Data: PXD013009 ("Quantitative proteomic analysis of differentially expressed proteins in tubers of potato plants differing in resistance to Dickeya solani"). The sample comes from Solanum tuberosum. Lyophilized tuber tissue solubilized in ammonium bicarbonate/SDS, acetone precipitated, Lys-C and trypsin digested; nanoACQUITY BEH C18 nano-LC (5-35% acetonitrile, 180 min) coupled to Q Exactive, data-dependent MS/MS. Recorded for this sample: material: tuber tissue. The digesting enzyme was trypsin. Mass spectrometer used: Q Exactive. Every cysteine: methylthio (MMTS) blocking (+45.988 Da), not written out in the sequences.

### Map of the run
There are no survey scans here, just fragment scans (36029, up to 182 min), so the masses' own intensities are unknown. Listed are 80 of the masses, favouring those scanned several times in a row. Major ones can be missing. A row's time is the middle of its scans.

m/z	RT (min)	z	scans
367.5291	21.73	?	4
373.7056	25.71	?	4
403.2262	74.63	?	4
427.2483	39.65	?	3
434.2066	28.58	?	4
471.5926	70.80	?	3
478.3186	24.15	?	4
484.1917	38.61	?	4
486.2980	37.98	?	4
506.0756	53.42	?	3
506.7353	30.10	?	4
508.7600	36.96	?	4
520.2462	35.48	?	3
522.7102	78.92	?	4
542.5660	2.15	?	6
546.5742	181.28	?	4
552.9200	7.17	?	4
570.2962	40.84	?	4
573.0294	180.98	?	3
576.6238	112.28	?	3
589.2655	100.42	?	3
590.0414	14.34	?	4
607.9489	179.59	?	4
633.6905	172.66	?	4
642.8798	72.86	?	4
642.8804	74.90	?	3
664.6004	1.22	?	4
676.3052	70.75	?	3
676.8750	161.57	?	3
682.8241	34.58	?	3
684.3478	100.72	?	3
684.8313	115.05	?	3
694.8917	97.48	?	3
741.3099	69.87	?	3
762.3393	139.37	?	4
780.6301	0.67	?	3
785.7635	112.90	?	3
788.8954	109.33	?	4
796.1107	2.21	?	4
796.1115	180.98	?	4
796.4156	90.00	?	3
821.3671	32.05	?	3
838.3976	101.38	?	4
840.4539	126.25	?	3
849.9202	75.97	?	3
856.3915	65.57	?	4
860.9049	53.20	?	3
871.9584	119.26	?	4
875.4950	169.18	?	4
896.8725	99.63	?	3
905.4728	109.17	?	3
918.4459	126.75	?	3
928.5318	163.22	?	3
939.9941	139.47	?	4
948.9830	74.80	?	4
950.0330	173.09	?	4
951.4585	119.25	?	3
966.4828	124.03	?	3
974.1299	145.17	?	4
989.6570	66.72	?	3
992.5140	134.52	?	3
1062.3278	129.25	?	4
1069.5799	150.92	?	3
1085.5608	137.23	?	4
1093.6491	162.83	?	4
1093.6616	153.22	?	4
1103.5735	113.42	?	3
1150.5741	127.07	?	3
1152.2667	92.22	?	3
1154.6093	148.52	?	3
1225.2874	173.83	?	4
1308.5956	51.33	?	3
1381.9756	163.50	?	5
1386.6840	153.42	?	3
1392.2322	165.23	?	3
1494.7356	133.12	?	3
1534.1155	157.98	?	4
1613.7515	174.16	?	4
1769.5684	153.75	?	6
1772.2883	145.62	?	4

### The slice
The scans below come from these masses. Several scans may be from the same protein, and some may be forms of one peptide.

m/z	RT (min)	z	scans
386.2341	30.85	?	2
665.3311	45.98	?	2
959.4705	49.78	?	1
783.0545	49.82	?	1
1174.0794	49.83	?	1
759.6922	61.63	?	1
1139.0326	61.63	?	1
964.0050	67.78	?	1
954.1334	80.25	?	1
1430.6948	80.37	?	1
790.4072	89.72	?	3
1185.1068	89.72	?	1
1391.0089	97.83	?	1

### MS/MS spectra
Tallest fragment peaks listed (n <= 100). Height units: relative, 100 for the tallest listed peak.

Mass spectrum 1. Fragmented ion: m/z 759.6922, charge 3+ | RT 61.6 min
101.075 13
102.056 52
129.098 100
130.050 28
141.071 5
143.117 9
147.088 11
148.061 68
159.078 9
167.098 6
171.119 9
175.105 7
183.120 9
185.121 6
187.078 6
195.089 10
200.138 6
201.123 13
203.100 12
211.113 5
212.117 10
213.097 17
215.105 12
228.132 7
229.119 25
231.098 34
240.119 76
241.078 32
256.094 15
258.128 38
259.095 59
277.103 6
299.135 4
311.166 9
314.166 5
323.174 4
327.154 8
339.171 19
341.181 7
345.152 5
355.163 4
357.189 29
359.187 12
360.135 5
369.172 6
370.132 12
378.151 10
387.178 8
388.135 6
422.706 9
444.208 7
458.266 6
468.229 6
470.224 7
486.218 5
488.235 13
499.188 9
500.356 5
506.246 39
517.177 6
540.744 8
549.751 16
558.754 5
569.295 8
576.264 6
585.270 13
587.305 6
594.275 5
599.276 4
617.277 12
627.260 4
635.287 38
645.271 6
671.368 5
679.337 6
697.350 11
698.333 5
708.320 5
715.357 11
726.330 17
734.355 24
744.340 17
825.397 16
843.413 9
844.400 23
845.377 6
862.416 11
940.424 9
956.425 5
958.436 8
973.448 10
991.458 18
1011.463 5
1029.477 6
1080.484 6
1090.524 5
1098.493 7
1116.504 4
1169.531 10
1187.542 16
Top hit: EEEEKVVDASAVEQVEKTEE (firm)
What each peak is:
148.061: y1+
259.095: b2+
102.056: a1+
506.246: y4+
635.287: y5+
231.098: a2+
130.050: y1-H2O+
229.119: int(VE)
734.355: y6+
844.400: y7-H2O+
991.458: y8+
726.330: b6-H2O+
744.340: b6+
549.751: b10-H2O++
825.397: b7-H2O+
1187.542: b11+
201.123: int(VE-CO)
488.235: y4-H2O+
585.270: b11-H2O++
617.277: y5-H2O+
215.105: int(VD)
862.416: y7+
973.448: y8-H2O+
378.151: y3+
1169.531: b11-H2O+
159.078: int(AS)
940.424: b8-H2O+
843.413: b7+
422.706: y7-H2O++
958.436: b8+
1098.493: b10-H2O+
645.271: b5+
277.103: y2+
1029.477: b9+
517.177: b4+
388.135: b3+
558.754: b10++
486.218: int(EQVE)
594.275: b11++
1090.524: y9+
1011.463: b9-H2O+
627.260: b5-H2O+
1116.504: b10+

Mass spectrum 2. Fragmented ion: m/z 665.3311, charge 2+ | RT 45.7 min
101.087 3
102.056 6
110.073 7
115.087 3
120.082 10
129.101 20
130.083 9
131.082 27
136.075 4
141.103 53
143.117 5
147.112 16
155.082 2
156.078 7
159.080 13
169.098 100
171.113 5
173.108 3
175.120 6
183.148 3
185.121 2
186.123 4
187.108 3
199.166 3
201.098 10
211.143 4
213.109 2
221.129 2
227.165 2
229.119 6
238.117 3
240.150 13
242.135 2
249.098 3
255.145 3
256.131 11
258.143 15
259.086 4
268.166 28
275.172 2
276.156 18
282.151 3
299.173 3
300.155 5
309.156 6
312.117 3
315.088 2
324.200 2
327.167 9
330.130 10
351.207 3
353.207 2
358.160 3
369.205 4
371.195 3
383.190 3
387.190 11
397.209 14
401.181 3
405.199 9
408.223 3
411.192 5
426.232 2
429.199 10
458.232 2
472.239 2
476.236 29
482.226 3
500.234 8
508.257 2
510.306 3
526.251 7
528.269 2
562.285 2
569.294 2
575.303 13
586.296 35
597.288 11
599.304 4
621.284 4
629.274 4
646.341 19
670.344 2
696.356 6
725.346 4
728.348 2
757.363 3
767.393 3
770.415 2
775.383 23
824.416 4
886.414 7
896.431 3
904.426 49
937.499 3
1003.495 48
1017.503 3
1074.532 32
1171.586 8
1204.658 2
Top hit: SAPAVEEAVAEEK (firm)
What each peak is:
169.098: int(AP)
141.103: int(AP-CO)
904.426: y8+
1003.495: y9+
586.296: y11++
1074.532: y10+
476.236: y4+
268.166: int(PAV)
131.082: a2+
775.383: y7+
129.101: y1-H2O+
646.341: y6+
276.156: y2+
147.112: y1+
258.143: y2-H2O+
397.209: int(PAVE)
575.303: y5+
256.131: b3+
387.190: y3-H2O+
597.288: int(PAVEEA)
429.199: int(AVEE)
330.130: int(EEA)
327.167: b4+
405.199: y3+
1171.586: y11+
526.251: int(PAVEE)
886.414: y8-H2O+
309.156: b4-H2O+
102.056: Imm-E
229.119: int(VE)
171.113: int(AV)
143.117: int(AV-CO)
300.155: int(AVE)
358.160: int(VEE)
312.117: int(EEA-H2O)
371.195: int(EAVA)
408.223: b5-H2O+
238.117: b3-H2O+
299.173: a4+
426.232: b5+

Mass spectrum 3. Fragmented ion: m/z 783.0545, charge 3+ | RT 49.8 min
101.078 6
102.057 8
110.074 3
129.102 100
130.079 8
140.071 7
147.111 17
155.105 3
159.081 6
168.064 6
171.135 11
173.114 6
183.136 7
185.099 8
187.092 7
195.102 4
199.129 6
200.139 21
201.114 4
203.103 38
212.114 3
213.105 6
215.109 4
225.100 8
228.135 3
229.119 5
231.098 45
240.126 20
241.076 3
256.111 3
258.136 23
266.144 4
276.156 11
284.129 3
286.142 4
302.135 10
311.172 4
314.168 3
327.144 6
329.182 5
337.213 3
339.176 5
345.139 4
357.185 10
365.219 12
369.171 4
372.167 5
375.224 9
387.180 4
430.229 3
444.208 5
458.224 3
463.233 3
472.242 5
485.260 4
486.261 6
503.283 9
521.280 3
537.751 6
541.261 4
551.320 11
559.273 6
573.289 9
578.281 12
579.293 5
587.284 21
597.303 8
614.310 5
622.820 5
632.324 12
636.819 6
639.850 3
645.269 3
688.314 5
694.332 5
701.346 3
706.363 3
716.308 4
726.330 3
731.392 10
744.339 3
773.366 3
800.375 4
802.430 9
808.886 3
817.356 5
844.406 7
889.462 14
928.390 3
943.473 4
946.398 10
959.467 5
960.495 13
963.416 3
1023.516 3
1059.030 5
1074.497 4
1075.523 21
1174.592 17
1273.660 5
Top hit: TEAKEEEEKVVDASAVEQVEK (firm)
What each peak is:
129.102: y1-H2O+
231.098: b2+
203.103: a2+
1075.523: y10+
587.284: b10++
200.139: int(AK)
147.111: y1+
1174.592: y11+
889.462: y8+
960.495: y9+
578.281: b10-H2O++
632.324: y5+
276.156: y2+
302.135: b3+
731.392: y6+
946.398: b8+
503.283: y4+
802.430: y7+
375.224: y3+
559.273: b5+
636.819: b11++
537.751: b9++
694.332: b12++
817.356: b7+
614.310: y5-H2O+
1059.030: y19++
229.119: int(VE)
1273.660: y12+
329.182: int(EAK)
688.314: b6+
472.242: y9-NH3++
959.467: y17++
579.293: y11-NH3++
311.172: int(EAK-H2O)
943.473: y9-NH3+
541.261: b5-H2O+
800.375: b15-NH3++
345.139: int(DASA)
1074.497: b9+
286.142: int(VDA)
808.886: b15++
458.224: int(EAKE)
430.229: b4+
773.366: b14++
228.135: int(QV)
928.390: b8-H2O+
1023.516: y18++

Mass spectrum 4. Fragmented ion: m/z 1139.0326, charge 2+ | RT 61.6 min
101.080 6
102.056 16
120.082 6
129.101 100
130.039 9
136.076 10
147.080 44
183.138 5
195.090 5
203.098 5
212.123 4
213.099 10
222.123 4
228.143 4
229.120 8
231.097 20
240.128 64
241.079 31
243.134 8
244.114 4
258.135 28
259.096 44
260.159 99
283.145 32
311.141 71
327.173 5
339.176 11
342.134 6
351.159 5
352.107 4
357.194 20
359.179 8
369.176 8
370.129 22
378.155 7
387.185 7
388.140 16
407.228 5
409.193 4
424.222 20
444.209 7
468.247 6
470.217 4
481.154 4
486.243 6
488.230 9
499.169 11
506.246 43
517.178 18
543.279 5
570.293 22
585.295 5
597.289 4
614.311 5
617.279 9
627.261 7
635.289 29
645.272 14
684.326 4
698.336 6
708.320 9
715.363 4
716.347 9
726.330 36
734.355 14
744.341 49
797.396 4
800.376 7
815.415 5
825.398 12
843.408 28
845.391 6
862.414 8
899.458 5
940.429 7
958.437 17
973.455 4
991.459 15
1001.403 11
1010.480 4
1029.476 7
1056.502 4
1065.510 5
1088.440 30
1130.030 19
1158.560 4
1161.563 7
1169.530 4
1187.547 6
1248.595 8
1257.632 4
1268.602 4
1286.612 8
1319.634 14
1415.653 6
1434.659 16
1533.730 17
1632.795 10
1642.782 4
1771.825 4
Same neutral mass as scan 1, at another charge and at about the same time. Shared peaks include that scan's b9+, b11+, y3+, y4+, y5+, y6+, y7+ and y8+.
Top hit: EEEEKVVDASAVEQVEKTEE (firm)
What each peak is:
744.341: b6+
259.096: b2+
506.246: y4+
726.330: b6-H2O+
241.079: b2-H2O+
635.289: y5+
843.408: b7+
370.129: b3-H2O+
231.097: a2+
1130.030: prec-H2O++
517.178: b4+
1533.730: y14+
958.437: b8+
388.140: b3+
1434.659: y13+
102.056: a1+
991.459: y8+
1319.634: y12+
645.272: b5+
734.355: y6+
825.398: b7-H2O+
499.169: b4-H2O+
1632.795: y15+
716.347: y6-H2O+
617.279: y5-H2O+
369.176: int(EEK-H2O)
1248.595: y11+
862.414: y7+
229.120: int(VE)
1286.612: b12+
387.185: int(EEK)
627.261: b5-H2O+
940.429: b8-H2O+
1029.476: b9+
378.155: y3+
1161.563: y10+
1187.547: b11+
1415.653: b13+
845.391: y7-NH3+
1065.510: b19++
815.415: a7+
973.455: y8-H2O+
1169.530: b11-H2O+
1056.502: b19-H2O++
1771.825: b16+
1642.782: b15+
1268.602: b12-H2O+

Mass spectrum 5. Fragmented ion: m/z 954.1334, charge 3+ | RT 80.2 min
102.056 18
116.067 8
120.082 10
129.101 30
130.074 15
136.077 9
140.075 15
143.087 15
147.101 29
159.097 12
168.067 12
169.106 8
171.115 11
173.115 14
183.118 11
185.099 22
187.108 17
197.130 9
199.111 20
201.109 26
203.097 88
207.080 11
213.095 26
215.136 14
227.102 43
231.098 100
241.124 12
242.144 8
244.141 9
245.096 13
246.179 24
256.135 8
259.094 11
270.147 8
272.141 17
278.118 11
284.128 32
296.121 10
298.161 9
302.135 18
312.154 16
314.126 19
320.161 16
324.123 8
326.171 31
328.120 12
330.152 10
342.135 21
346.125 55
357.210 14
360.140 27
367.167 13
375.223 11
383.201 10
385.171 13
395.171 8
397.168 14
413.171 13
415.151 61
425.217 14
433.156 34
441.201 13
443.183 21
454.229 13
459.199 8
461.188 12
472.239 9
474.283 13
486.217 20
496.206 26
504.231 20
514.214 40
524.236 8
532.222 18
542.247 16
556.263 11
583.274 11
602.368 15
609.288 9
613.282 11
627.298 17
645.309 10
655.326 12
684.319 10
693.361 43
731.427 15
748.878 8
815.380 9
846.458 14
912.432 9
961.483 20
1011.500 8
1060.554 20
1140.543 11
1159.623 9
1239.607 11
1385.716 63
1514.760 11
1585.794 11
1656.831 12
Top hit: TEDSVLTEETVAAEPEVVDDEKVEVK (firm)
What each peak is:
231.098: b2+
1385.716: y12+
346.125: b3+
693.361: y12++
514.214: b5-H2O+
433.156: b4+
326.171: int(PEV)
129.101: y1-H2O+
360.140: int(TEE)
246.179: y2+
961.483: y8+
1060.554: y9+
504.231: a5+
302.135: int(DSV)
532.222: b5+
102.056: Imm-E
627.298: b6-H2O+
731.427: y6+
357.210: y3-H2O+
846.458: y7+
461.188: int(TEET)
1656.831: y15+
1585.794: y14+
375.223: y3+
1514.760: y13+
645.309: b6+
472.239: y8-H2O++
1159.623: y10+
748.878: y13-H2O++

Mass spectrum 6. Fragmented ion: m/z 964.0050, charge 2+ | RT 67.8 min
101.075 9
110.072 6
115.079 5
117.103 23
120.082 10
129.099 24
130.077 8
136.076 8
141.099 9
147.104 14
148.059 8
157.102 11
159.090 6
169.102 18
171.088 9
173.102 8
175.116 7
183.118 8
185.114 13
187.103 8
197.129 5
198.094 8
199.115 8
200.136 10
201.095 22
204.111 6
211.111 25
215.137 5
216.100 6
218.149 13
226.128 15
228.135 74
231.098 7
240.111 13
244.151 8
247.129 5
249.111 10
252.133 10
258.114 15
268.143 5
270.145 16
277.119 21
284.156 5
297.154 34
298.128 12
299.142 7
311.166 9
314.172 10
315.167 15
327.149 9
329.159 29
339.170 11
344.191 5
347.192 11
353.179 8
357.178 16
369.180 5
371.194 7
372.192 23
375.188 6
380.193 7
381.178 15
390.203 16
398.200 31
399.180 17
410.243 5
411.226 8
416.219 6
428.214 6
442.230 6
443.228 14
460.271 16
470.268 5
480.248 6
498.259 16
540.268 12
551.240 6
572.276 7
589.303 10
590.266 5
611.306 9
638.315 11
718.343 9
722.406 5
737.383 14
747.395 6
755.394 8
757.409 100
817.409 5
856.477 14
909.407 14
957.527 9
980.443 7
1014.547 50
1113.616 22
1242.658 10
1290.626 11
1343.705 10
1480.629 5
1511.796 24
Top hit: VQSTPATEVGTVPAEIEAK (firm)
What each peak is:
757.409: y7+
228.135: b2+
1014.547: y10+
297.154: b3-H2O+
398.200: b4-H2O+
211.111: b2-NH3+
1511.796: y15+
1113.616: y11+
357.178: int(STPA)
270.145: int(TPA)
498.259: int(PATEV)
315.167: b3+
856.477: y8+
218.149: y2+
540.268: int(PAEIE)
347.192: y3+
252.133: int(TPA-H2O)
1242.658: y12+
314.172: int(AEI)
1343.705: y13+
611.306: int(PAEIEA)
957.527: y9+
411.226: int(PAEI)
371.194: int(TPAT)
747.395: y15-H2O++

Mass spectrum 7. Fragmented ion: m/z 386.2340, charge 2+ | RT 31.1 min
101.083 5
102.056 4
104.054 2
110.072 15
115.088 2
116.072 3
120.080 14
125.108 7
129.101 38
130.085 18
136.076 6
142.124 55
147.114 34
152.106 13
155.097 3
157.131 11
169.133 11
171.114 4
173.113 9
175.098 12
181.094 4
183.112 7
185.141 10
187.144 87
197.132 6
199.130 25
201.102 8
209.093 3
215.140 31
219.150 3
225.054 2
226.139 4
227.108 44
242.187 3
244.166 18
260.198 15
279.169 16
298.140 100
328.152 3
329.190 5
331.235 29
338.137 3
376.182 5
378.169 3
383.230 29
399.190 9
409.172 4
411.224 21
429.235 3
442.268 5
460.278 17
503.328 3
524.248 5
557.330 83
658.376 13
Top hit: ITPEAIK (firm)
What each peak is:
298.140: int(PEA)
187.144: a2+
557.330: y5+
129.101: y1-H2O+
147.114: y1+
215.140: b2+
331.235: y3+
411.224: int(PEAI)
130.085: y1-NH3+
460.278: y4+
279.169: y5++
260.198: y2+
658.376: y6+
399.190: int(TPEA)
442.268: y4-H2O+
102.056: Imm-E
328.152: int(TPE)
242.187: y2-H2O+

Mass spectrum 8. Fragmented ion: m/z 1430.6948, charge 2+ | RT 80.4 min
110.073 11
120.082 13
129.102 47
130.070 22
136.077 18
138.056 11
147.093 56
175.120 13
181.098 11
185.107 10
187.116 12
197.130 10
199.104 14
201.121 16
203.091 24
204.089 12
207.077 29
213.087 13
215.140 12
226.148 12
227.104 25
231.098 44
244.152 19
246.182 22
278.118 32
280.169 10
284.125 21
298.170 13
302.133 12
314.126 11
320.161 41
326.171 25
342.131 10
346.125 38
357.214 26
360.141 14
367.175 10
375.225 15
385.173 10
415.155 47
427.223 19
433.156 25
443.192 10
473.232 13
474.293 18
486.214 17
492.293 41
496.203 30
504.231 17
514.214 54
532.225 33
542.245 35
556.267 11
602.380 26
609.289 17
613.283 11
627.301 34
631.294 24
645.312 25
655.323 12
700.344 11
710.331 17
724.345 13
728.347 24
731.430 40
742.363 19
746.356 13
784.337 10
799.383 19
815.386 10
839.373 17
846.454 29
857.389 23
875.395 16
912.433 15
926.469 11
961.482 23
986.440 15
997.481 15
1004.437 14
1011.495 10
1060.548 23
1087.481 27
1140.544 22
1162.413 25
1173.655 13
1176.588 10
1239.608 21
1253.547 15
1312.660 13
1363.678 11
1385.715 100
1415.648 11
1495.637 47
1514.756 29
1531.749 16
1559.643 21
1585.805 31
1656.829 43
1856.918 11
The same neutral mass as scan 5, in a different charge state and at about the same time. Shared peaks include scan 5's y6+, y7+, y8+, y9+, y12+, y13+, y14+ and y15+.
Top hit: TEDSVLTEETVAAEPEVVDDEKVEVK (firm)
What each peak is:
1385.715: y12+
514.214: b5-H2O+
129.102: y1-H2O+
231.098: b2+
1656.829: y15+
731.430: y6+
346.125: b3+
627.301: b6-H2O+
532.225: b5+
1585.805: y14+
846.454: y7+
1514.756: y13+
1087.481: b10-H2O+
602.380: y5+
357.214: y3-H2O+
645.312: b6+
326.171: int(PEV)
433.156: b4+
728.347: b7-H2O+
1060.548: y9+
857.389: b8-H2O+
961.482: y8+
246.182: y2+
284.125: int(DSV-H2O)
474.293: y4+
504.231: a5+
875.395: b8+
375.225: y3+
986.440: b9-H2O+
360.141: int(TEE)
1004.437: b9+
213.087: b2-H2O+
746.356: b7+
302.133: int(DSV)
1856.918: y17+
342.131: int(TEE-H2O)

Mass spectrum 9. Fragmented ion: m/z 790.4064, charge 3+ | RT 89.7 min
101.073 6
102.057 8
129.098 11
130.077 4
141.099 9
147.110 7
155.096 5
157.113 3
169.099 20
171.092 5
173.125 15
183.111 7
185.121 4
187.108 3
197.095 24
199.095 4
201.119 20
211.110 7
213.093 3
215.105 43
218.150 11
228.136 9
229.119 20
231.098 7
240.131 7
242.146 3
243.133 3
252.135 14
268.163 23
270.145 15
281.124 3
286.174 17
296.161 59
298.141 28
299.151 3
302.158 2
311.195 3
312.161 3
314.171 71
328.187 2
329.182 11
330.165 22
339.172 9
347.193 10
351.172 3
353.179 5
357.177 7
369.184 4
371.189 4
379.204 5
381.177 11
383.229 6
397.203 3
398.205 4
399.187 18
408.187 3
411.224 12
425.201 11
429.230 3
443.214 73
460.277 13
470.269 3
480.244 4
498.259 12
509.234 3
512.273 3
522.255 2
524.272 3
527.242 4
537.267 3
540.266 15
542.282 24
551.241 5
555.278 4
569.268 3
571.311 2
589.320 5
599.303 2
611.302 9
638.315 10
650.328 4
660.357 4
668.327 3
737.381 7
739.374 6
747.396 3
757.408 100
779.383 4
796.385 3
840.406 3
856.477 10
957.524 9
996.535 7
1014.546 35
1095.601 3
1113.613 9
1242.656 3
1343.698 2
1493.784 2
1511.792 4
Relative to scan 6, this peptide measures about 442.20 Da heavier. Recurring here: that scan's y7+, y8+, y9+, y10+, y11+, y12+, y13+ and y15+.
Top hit: [+42.0106]-ATVEVQSTPATEVGTVPAEIEAK (firm)
What each peak is:
757.408: y7+
443.214: b4+
314.171: b3+
296.161: b3-H2O+
215.105: b2+
1014.546: y10+
298.141: int(PAE)
542.282: b5+
268.163: int(VPA)
330.165: y3-NH3+
229.119: int(VE)
169.099: int(PA)
399.187: int(PATE)
286.174: a3+
270.145: int(TPA)
540.266: int(PAEIE)
252.135: int(TPA-H2O)
460.277: y4+
411.224: int(PAEI)
498.259: int(PATEV)
218.150: y2+
329.182: y3-H2O+
425.201: b4-H2O+
347.193: y3+
856.477: y8+
611.302: int(PAEIEA)
228.136: int(VQ)
957.524: y9+
1113.613: y11+
102.057: Imm-E
147.110: y1+
996.535: y10-H2O+
231.098: int(TE)
357.177: int(EVQ)
211.110: int(VE-H2O)
589.320: y5+
379.204: y7++
660.357: y6+
555.278: int(PATEVG)
1511.792: y15+
1095.601: y11-H2O+
747.396: y15-H2O++
187.108: a2+
1242.656: y12+
840.406: b8-H2O+
524.272: b5-H2O+
243.133: int(EI)
1493.784: y15-H2O+
571.311: y5-H2O+
328.187: int(VEV)
1343.698: y13+

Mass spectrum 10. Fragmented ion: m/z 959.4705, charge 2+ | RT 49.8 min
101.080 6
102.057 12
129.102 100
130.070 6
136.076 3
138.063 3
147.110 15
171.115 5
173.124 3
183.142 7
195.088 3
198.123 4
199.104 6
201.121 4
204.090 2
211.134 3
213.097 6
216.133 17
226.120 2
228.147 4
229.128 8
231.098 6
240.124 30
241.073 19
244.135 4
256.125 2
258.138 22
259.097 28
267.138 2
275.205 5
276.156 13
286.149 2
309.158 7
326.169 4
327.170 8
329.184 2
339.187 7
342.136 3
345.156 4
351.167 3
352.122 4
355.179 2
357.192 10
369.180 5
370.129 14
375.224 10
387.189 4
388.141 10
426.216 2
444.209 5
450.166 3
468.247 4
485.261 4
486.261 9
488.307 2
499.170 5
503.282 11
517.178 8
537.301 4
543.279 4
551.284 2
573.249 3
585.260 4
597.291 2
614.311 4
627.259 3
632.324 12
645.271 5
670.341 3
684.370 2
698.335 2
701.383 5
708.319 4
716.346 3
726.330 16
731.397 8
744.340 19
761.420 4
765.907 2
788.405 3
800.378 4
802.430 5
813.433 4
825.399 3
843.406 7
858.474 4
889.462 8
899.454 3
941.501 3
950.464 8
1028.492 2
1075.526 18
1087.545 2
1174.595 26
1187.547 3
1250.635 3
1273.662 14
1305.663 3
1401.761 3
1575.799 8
Compared with scan 4, this peptide measures about 359.12 Da lighter. Shared peaks include scan 4's b4+, b5+, b6+, b7+ and b11+. Moved by the same mass: that scan's y5+ to 276.156 (y2+ here), y6+ to 375.224 (y3+ here), y7+ to 503.282 (y4+ here), y8+ to 632.324 (y5+ here), y10+ to 802.430 (y7+ here).
Top hit: EEEEKVVDASAVEQVEK (firm)
What each peak is:
129.102: y1-H2O+
1174.595: y11+
744.340: b6+
1075.526: y10+
726.330: b6-H2O+
370.129: b3-H2O+
1273.662: y12+
276.156: y2+
102.057: a1+
632.324: y5+
503.282: y4+
375.224: y3+
486.261: y4-NH3+
889.462: y8+
950.464: prec-H2O++
517.178: b4+
731.397: y6+
843.406: b7+
231.098: a2+
645.271: b5+
499.170: b4-H2O+
802.430: y7+
369.180: int(EEK-H2O)
701.383: y13++
387.189: int(EEK)
614.311: y5-H2O+
825.399: b7-H2O+
1187.547: b11+
716.346: a6+
1401.761: y13+
627.259: b5-H2O+
329.184: int(ASAV)
765.907: y14++

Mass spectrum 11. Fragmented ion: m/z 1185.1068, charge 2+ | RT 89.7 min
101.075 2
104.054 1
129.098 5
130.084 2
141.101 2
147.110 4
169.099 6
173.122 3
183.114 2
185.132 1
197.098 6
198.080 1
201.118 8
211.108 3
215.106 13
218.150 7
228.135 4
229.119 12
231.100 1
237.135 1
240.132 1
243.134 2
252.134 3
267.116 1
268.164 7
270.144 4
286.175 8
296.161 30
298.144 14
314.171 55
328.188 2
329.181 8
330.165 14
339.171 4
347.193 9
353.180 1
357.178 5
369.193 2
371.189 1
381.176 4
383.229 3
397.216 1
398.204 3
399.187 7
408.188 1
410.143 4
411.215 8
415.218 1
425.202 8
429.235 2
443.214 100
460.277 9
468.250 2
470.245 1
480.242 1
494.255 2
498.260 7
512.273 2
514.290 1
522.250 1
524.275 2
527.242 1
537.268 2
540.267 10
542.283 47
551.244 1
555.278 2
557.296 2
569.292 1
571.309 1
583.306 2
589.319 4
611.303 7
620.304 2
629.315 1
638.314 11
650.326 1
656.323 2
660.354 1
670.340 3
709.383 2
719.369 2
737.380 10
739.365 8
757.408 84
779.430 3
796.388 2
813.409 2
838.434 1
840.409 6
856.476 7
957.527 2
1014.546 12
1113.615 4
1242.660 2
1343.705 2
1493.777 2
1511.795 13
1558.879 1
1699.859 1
The same neutral mass as scan 9, in a different charge state and at about the same time. Recurring here: that scan's y7+, y8+, y9+, y10+, y11+, y12+, y13+ and y15+.
Top hit: [+42.0106]-ATVEVQSTPATEVGTVPAEIEAK (firm)
What each peak is:
443.214: b4+
757.408: y7+
314.171: b3+
542.283: b5+
296.161: b3-H2O+
330.165: y3-NH3+
1511.795: y15+
229.119: int(VE)
1014.546: y10+
540.267: int(PAEIE)
460.277: y4+
347.193: y3+
739.365: b7-H2O+
329.181: y3-H2O+
286.175: a3+
425.202: b4-H2O+
399.187: int(PATE)
856.476: y8+
218.150: y2+
268.164: int(VPA)
611.303: int(PAEIEA)
840.409: b8-H2O+
357.178: int(EVQ)
1113.615: y11+
147.110: y1+
589.319: y5+
228.135: int(VQ)
270.144: int(TPA)
211.108: int(VE-H2O)
252.134: int(TPA-H2O)
670.340: b6+
555.278: int(PATEVG)
957.527: y9+
429.235: int(TVEV)
1343.705: y13+
524.275: b5-H2O+
328.188: int(VEV)
1242.660: y12+
130.084: y1-NH3+
243.134: int(EI)
1493.777: y15-H2O+
514.290: a5+
415.218: a4+
571.309: y5-H2O+
660.354: y6+
371.189: int(TPAT)

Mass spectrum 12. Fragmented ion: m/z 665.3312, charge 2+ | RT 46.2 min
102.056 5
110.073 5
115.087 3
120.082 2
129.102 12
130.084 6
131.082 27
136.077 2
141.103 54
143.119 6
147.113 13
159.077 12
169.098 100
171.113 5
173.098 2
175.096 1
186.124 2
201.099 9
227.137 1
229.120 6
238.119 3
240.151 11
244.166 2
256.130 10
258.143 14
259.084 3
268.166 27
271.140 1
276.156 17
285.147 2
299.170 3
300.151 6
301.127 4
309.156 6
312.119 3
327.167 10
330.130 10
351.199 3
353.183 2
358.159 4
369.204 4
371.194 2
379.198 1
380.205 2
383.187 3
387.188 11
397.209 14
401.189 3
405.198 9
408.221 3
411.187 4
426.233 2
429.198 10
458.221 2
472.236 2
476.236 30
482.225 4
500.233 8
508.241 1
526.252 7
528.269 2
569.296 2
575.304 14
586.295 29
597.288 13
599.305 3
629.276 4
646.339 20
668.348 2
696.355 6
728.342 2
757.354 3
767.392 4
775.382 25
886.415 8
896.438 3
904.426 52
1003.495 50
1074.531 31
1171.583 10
The same precursor as scan 2. Recurring here: scan 2's y5+, y6+, y7+, y8+, y9+, y10+, y11+ and y11++.
Top hit: SAPAVEEAVAEEK (firm)
What each peak is:
169.098: int(AP)
141.103: int(AP-CO)
904.426: y8+
1003.495: y9+
1074.531: y10+
476.236: y4+
586.295: y11++
131.082: a2+
268.166: int(PAV)
775.382: y7+
646.339: y6+
276.156: y2+
575.304: y5+
258.143: y2-H2O+
397.209: int(PAVE)
597.288: int(PAVEEA)
147.113: y1+
129.102: y1-H2O+
159.077: b2+
387.188: y3-H2O+
256.130: b3+
429.198: int(AVEE)
330.130: int(EEA)
327.167: b4+
1171.583: y11+
405.198: y3+
886.415: y8-H2O+
526.252: int(PAVEE)
309.156: b4-H2O+
130.084: y1-NH3+
229.120: int(VE)
143.119: int(AV-CO)
171.113: int(AV)
102.056: Imm-E
358.159: int(VEE)
238.119: b3-H2O+
312.119: int(EEA-H2O)
299.170: a4+
408.221: b5-H2O+
371.194: int(EAVA)
426.233: b5+
458.221: y4-H2O+

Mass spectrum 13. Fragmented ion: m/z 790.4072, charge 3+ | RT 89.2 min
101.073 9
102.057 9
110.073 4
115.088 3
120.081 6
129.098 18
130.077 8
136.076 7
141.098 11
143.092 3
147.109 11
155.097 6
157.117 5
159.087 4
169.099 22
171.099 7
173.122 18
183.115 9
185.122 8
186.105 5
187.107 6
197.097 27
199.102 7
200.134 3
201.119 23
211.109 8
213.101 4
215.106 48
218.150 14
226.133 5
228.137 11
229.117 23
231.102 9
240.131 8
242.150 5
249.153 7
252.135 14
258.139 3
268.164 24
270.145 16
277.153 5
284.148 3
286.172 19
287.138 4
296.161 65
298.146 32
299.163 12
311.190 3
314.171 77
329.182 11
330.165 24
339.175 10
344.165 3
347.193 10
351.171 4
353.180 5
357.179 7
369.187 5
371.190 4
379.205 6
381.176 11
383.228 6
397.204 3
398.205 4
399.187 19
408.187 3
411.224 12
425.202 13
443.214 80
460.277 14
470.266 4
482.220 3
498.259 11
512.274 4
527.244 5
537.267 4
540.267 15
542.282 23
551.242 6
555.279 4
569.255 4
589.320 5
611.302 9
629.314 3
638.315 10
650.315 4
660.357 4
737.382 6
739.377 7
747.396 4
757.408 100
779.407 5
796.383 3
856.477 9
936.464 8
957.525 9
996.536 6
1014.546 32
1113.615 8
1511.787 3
The same neutral mass as scan 11, in a different charge state. Recurring here: scan 11's y5+, y6+, y7+, y8+, y9+, y10+, y11+ and y15+.
Top hit: [+42.0106]-ATVEVQSTPATEVGTVPAEIEAK (firm)
What each peak is:
757.408: y7+
443.214: b4+
314.171: b3+
296.161: b3-H2O+
215.106: b2+
1014.546: y10+
330.165: y3-NH3+
268.164: int(VPA)
542.282: b5+
229.117: int(VE)
399.187: int(PATE)
270.145: int(TPA)
540.267: int(PAEIE)
252.135: int(TPA-H2O)
218.150: y2+
460.277: y4+
425.202: b4-H2O+
411.224: int(PAEI)
329.182: y3-H2O+
498.259: int(PATEV)
347.193: y3+
102.057: Imm-E
856.477: y8+
611.302: int(PAEIEA)
957.525: y9+
1113.615: y11+
211.109: int(VE-H2O)
357.179: int(EVQ)
996.536: y10-H2O+
379.205: y7++
187.107: a2+
589.320: y5+
555.279: int(PATEVG)
660.357: y6+
371.190: int(TPAT)
747.396: y15-H2O++
470.266: y9-H2O++
1511.787: y15+

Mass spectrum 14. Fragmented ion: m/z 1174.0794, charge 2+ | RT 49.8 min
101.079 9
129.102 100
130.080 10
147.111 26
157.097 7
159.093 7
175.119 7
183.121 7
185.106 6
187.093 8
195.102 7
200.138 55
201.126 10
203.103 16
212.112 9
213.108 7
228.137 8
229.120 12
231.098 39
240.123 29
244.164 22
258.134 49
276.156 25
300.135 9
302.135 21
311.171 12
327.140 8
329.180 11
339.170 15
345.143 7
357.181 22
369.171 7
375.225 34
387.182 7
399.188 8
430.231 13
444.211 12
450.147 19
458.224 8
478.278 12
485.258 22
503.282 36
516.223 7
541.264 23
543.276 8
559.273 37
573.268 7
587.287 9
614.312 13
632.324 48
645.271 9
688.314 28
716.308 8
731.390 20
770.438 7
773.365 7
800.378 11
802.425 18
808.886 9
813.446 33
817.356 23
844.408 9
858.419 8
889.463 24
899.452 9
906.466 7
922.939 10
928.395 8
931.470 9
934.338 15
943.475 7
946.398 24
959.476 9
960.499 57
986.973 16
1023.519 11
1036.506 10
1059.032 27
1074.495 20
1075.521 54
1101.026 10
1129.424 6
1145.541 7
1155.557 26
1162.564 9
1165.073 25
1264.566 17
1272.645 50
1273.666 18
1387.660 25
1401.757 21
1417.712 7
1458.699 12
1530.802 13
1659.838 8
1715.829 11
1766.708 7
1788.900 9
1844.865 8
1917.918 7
The same neutral mass as scan 3, at another charge and at about the same time. Recurring here: that scan's y7+, y8+, y9+, y10+, y12+, y17++, y18++ and y19++.
Top hit: TEAKEEEEKVVDASAVEQVEK (firm)
What each peak is:
129.102: y1-H2O+
960.499: y9+
200.138: int(AK)
1075.521: y10+
1272.645: b11+
632.324: y5+
231.098: b2+
559.273: b5+
503.282: y4+
375.225: y3+
688.314: b6+
1059.032: y19++
147.111: y1+
1155.557: b10-H2O+
1387.660: b12+
1165.073: prec-H2O++
276.156: y2+
889.463: y8+
946.398: b8+
817.356: b7+
541.264: b5-H2O+
302.135: b3+
1401.757: y13+
731.390: y6+
1074.495: b9+
1273.666: y12+
802.425: y7+
986.973: b18++
203.103: a2+
614.312: y5-H2O+
430.231: b4+
1530.802: y14+
311.171: int(EAK-H2O)
229.120: int(VE)
1458.699: b13+
800.378: b15-NH3++
329.180: int(EAK)
1023.519: y18++
1715.829: b16+
1036.506: b19++
922.939: b17++
1101.026: b20++
587.287: b10++
959.476: y17++
1788.900: y16+
808.886: b15++
858.419: b16++
1659.838: y15+
1844.865: b17+
458.224: int(EAKE)
928.395: b8-H2O+
1917.918: y17+
943.475: y9-NH3+
345.143: int(DASA)
773.365: b14++

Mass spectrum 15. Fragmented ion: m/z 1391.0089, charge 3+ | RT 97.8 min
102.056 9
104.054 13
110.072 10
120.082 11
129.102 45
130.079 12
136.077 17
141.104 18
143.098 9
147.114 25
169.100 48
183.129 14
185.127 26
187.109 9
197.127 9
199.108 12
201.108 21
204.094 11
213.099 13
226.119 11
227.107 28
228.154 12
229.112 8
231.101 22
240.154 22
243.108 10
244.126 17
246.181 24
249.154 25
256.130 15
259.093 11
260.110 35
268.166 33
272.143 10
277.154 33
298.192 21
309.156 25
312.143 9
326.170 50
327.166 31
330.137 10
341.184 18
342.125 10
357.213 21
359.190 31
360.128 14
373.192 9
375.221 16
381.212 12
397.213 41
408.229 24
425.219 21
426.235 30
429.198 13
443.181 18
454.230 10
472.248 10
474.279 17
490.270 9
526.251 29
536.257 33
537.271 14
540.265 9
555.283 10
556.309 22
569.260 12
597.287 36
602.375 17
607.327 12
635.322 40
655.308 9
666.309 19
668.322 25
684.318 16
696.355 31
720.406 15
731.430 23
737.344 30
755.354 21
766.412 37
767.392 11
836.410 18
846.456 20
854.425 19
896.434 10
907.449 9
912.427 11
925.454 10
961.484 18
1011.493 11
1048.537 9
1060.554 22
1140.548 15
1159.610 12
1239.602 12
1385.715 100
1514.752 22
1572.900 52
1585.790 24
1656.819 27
Compared with scan 5, the neutral mass is about 1310.63 Da heavier. Shared peaks include that scan's y7+, y8+, y9+, y10+, y12+, y13+, y14+ and y15+.
Top hit: SAPAVEEAVAEEKTEDSVLTEETVAAEPEVVDDEKVEVK (firm)
What each peak is:
1385.715: y12+
326.170: int(PEV)
129.102: y1-H2O+
597.287: int(PAVEEA)
268.166: int(PAV)
359.190: int(EKT)
327.166: b4+
426.235: b5+
737.344: b8-H2O+
526.251: int(PAVEE)
1656.819: y15+
309.156: b4-H2O+
147.114: y1+
1585.790: y14+
408.229: b5-H2O+
246.181: y2+
731.430: y6+
1060.554: y9+
1514.752: y13+
357.213: y3-H2O+
755.354: b8+
846.456: y7+
854.425: b9+
666.309: b7-H2O+
961.484: y8+
836.410: b9-H2O+
341.184: int(EKT-H2O)
684.318: b7+
375.221: y3+
256.130: b3+
537.271: b6-H2O+
429.198: int(AVEE)
1159.610: y10+
555.283: b6+
472.248: y8-H2O++
925.454: b10+
540.265: int(PEVVD)
102.056: Imm-E
907.449: b10-H2O+

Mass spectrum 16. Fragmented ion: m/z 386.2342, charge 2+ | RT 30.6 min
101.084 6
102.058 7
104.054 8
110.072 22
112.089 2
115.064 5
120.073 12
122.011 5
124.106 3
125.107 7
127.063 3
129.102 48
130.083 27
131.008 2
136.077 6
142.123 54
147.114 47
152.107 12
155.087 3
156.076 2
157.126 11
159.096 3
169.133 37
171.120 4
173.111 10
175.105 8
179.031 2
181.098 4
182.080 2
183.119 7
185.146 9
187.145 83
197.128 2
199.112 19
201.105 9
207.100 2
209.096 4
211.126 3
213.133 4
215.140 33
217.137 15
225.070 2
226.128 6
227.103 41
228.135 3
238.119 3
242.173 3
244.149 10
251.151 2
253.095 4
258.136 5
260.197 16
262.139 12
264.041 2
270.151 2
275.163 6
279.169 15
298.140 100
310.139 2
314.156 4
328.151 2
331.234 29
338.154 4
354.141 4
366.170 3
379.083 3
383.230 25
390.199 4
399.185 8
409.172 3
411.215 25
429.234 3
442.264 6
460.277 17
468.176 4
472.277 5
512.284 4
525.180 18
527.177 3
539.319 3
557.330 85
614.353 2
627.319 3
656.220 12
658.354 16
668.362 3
Same precursor as scan 7. Shared peaks include scan 7's b2+, y1+, y2+, y3+, y4+, y5+ and y5++.
Top hit: ITPEAIK (good)
What each peak is:
298.140: int(PEA)
557.330: y5+
187.145: a2+
129.102: y1-H2O+
147.114: y1+
215.140: b2+
331.234: y3+
460.277: y4+
260.197: y2+
279.169: y5++
399.185: int(TPEA)
442.264: y4-H2O+
539.319: y5-H2O+
328.151: int(TPE)
197.128: b2-H2O+
310.139: int(TPE-H2O)

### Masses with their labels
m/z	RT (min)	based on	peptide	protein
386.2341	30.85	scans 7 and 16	ITPEAIK	Induced stolon tip protein (A0ABQ7UVX4)
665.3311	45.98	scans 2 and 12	SAPAVEEAVAEEK	Induced stolon tip protein (A0ABQ7UVX4)
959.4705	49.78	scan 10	EEEEKVVDASAVEQVEK	Induced stolon tip protein (A0ABQ7UVX4)
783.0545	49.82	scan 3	TEAKEEEEKVVDASAVEQVEK	Induced stolon tip protein (A0ABQ7UVX4)
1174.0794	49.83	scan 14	TEAKEEEEKVVDASAVEQVEK	Induced stolon tip protein (A0ABQ7UVX4)
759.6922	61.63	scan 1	EEEEKVVDASAVEQVEKTEE	Induced stolon tip protein (A0ABQ7UVX4)
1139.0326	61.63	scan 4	EEEEKVVDASAVEQVEKTEE	Induced stolon tip protein (A0ABQ7UVX4)
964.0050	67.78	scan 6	VQSTPATEVGTVPAEIEAK	Induced stolon tip protein (A0ABQ7UVX4)
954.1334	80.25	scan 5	TEDSVLTEETVAAEPEVVDDEKVEVK	Induced stolon tip protein (A0ABQ7UVX4)
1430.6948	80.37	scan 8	TEDSVLTEETVAAEPEVVDDEKVEVK	Induced stolon tip protein (A0ABQ7UVX4)
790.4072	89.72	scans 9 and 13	[+42.0106]-ATVEVQSTPATEVGTVPAEIEAK	Induced stolon tip protein (A0ABQ7UVX4)
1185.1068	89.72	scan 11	[+42.0106]-ATVEVQSTPATEVGTVPAEIEAK	Induced stolon tip protein (A0ABQ7UVX4)
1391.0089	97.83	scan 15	SAPAVEEAVAEEKTEDSVLTEETVAAEPEVVDDEKVEVK	Induced stolon tip protein (A0ABQ7UVX4)

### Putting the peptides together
- Scans 1, 2, 3, 4, 5, 6, 7, 8, 9, 10, 11, 12, 13, 14, 15 and 16: 9 peptides of Induced stolon tip protein (KY290_025664, A0ABQ7UVX4). These scans cover residues 2-31 and 83-145 of its 145 residues.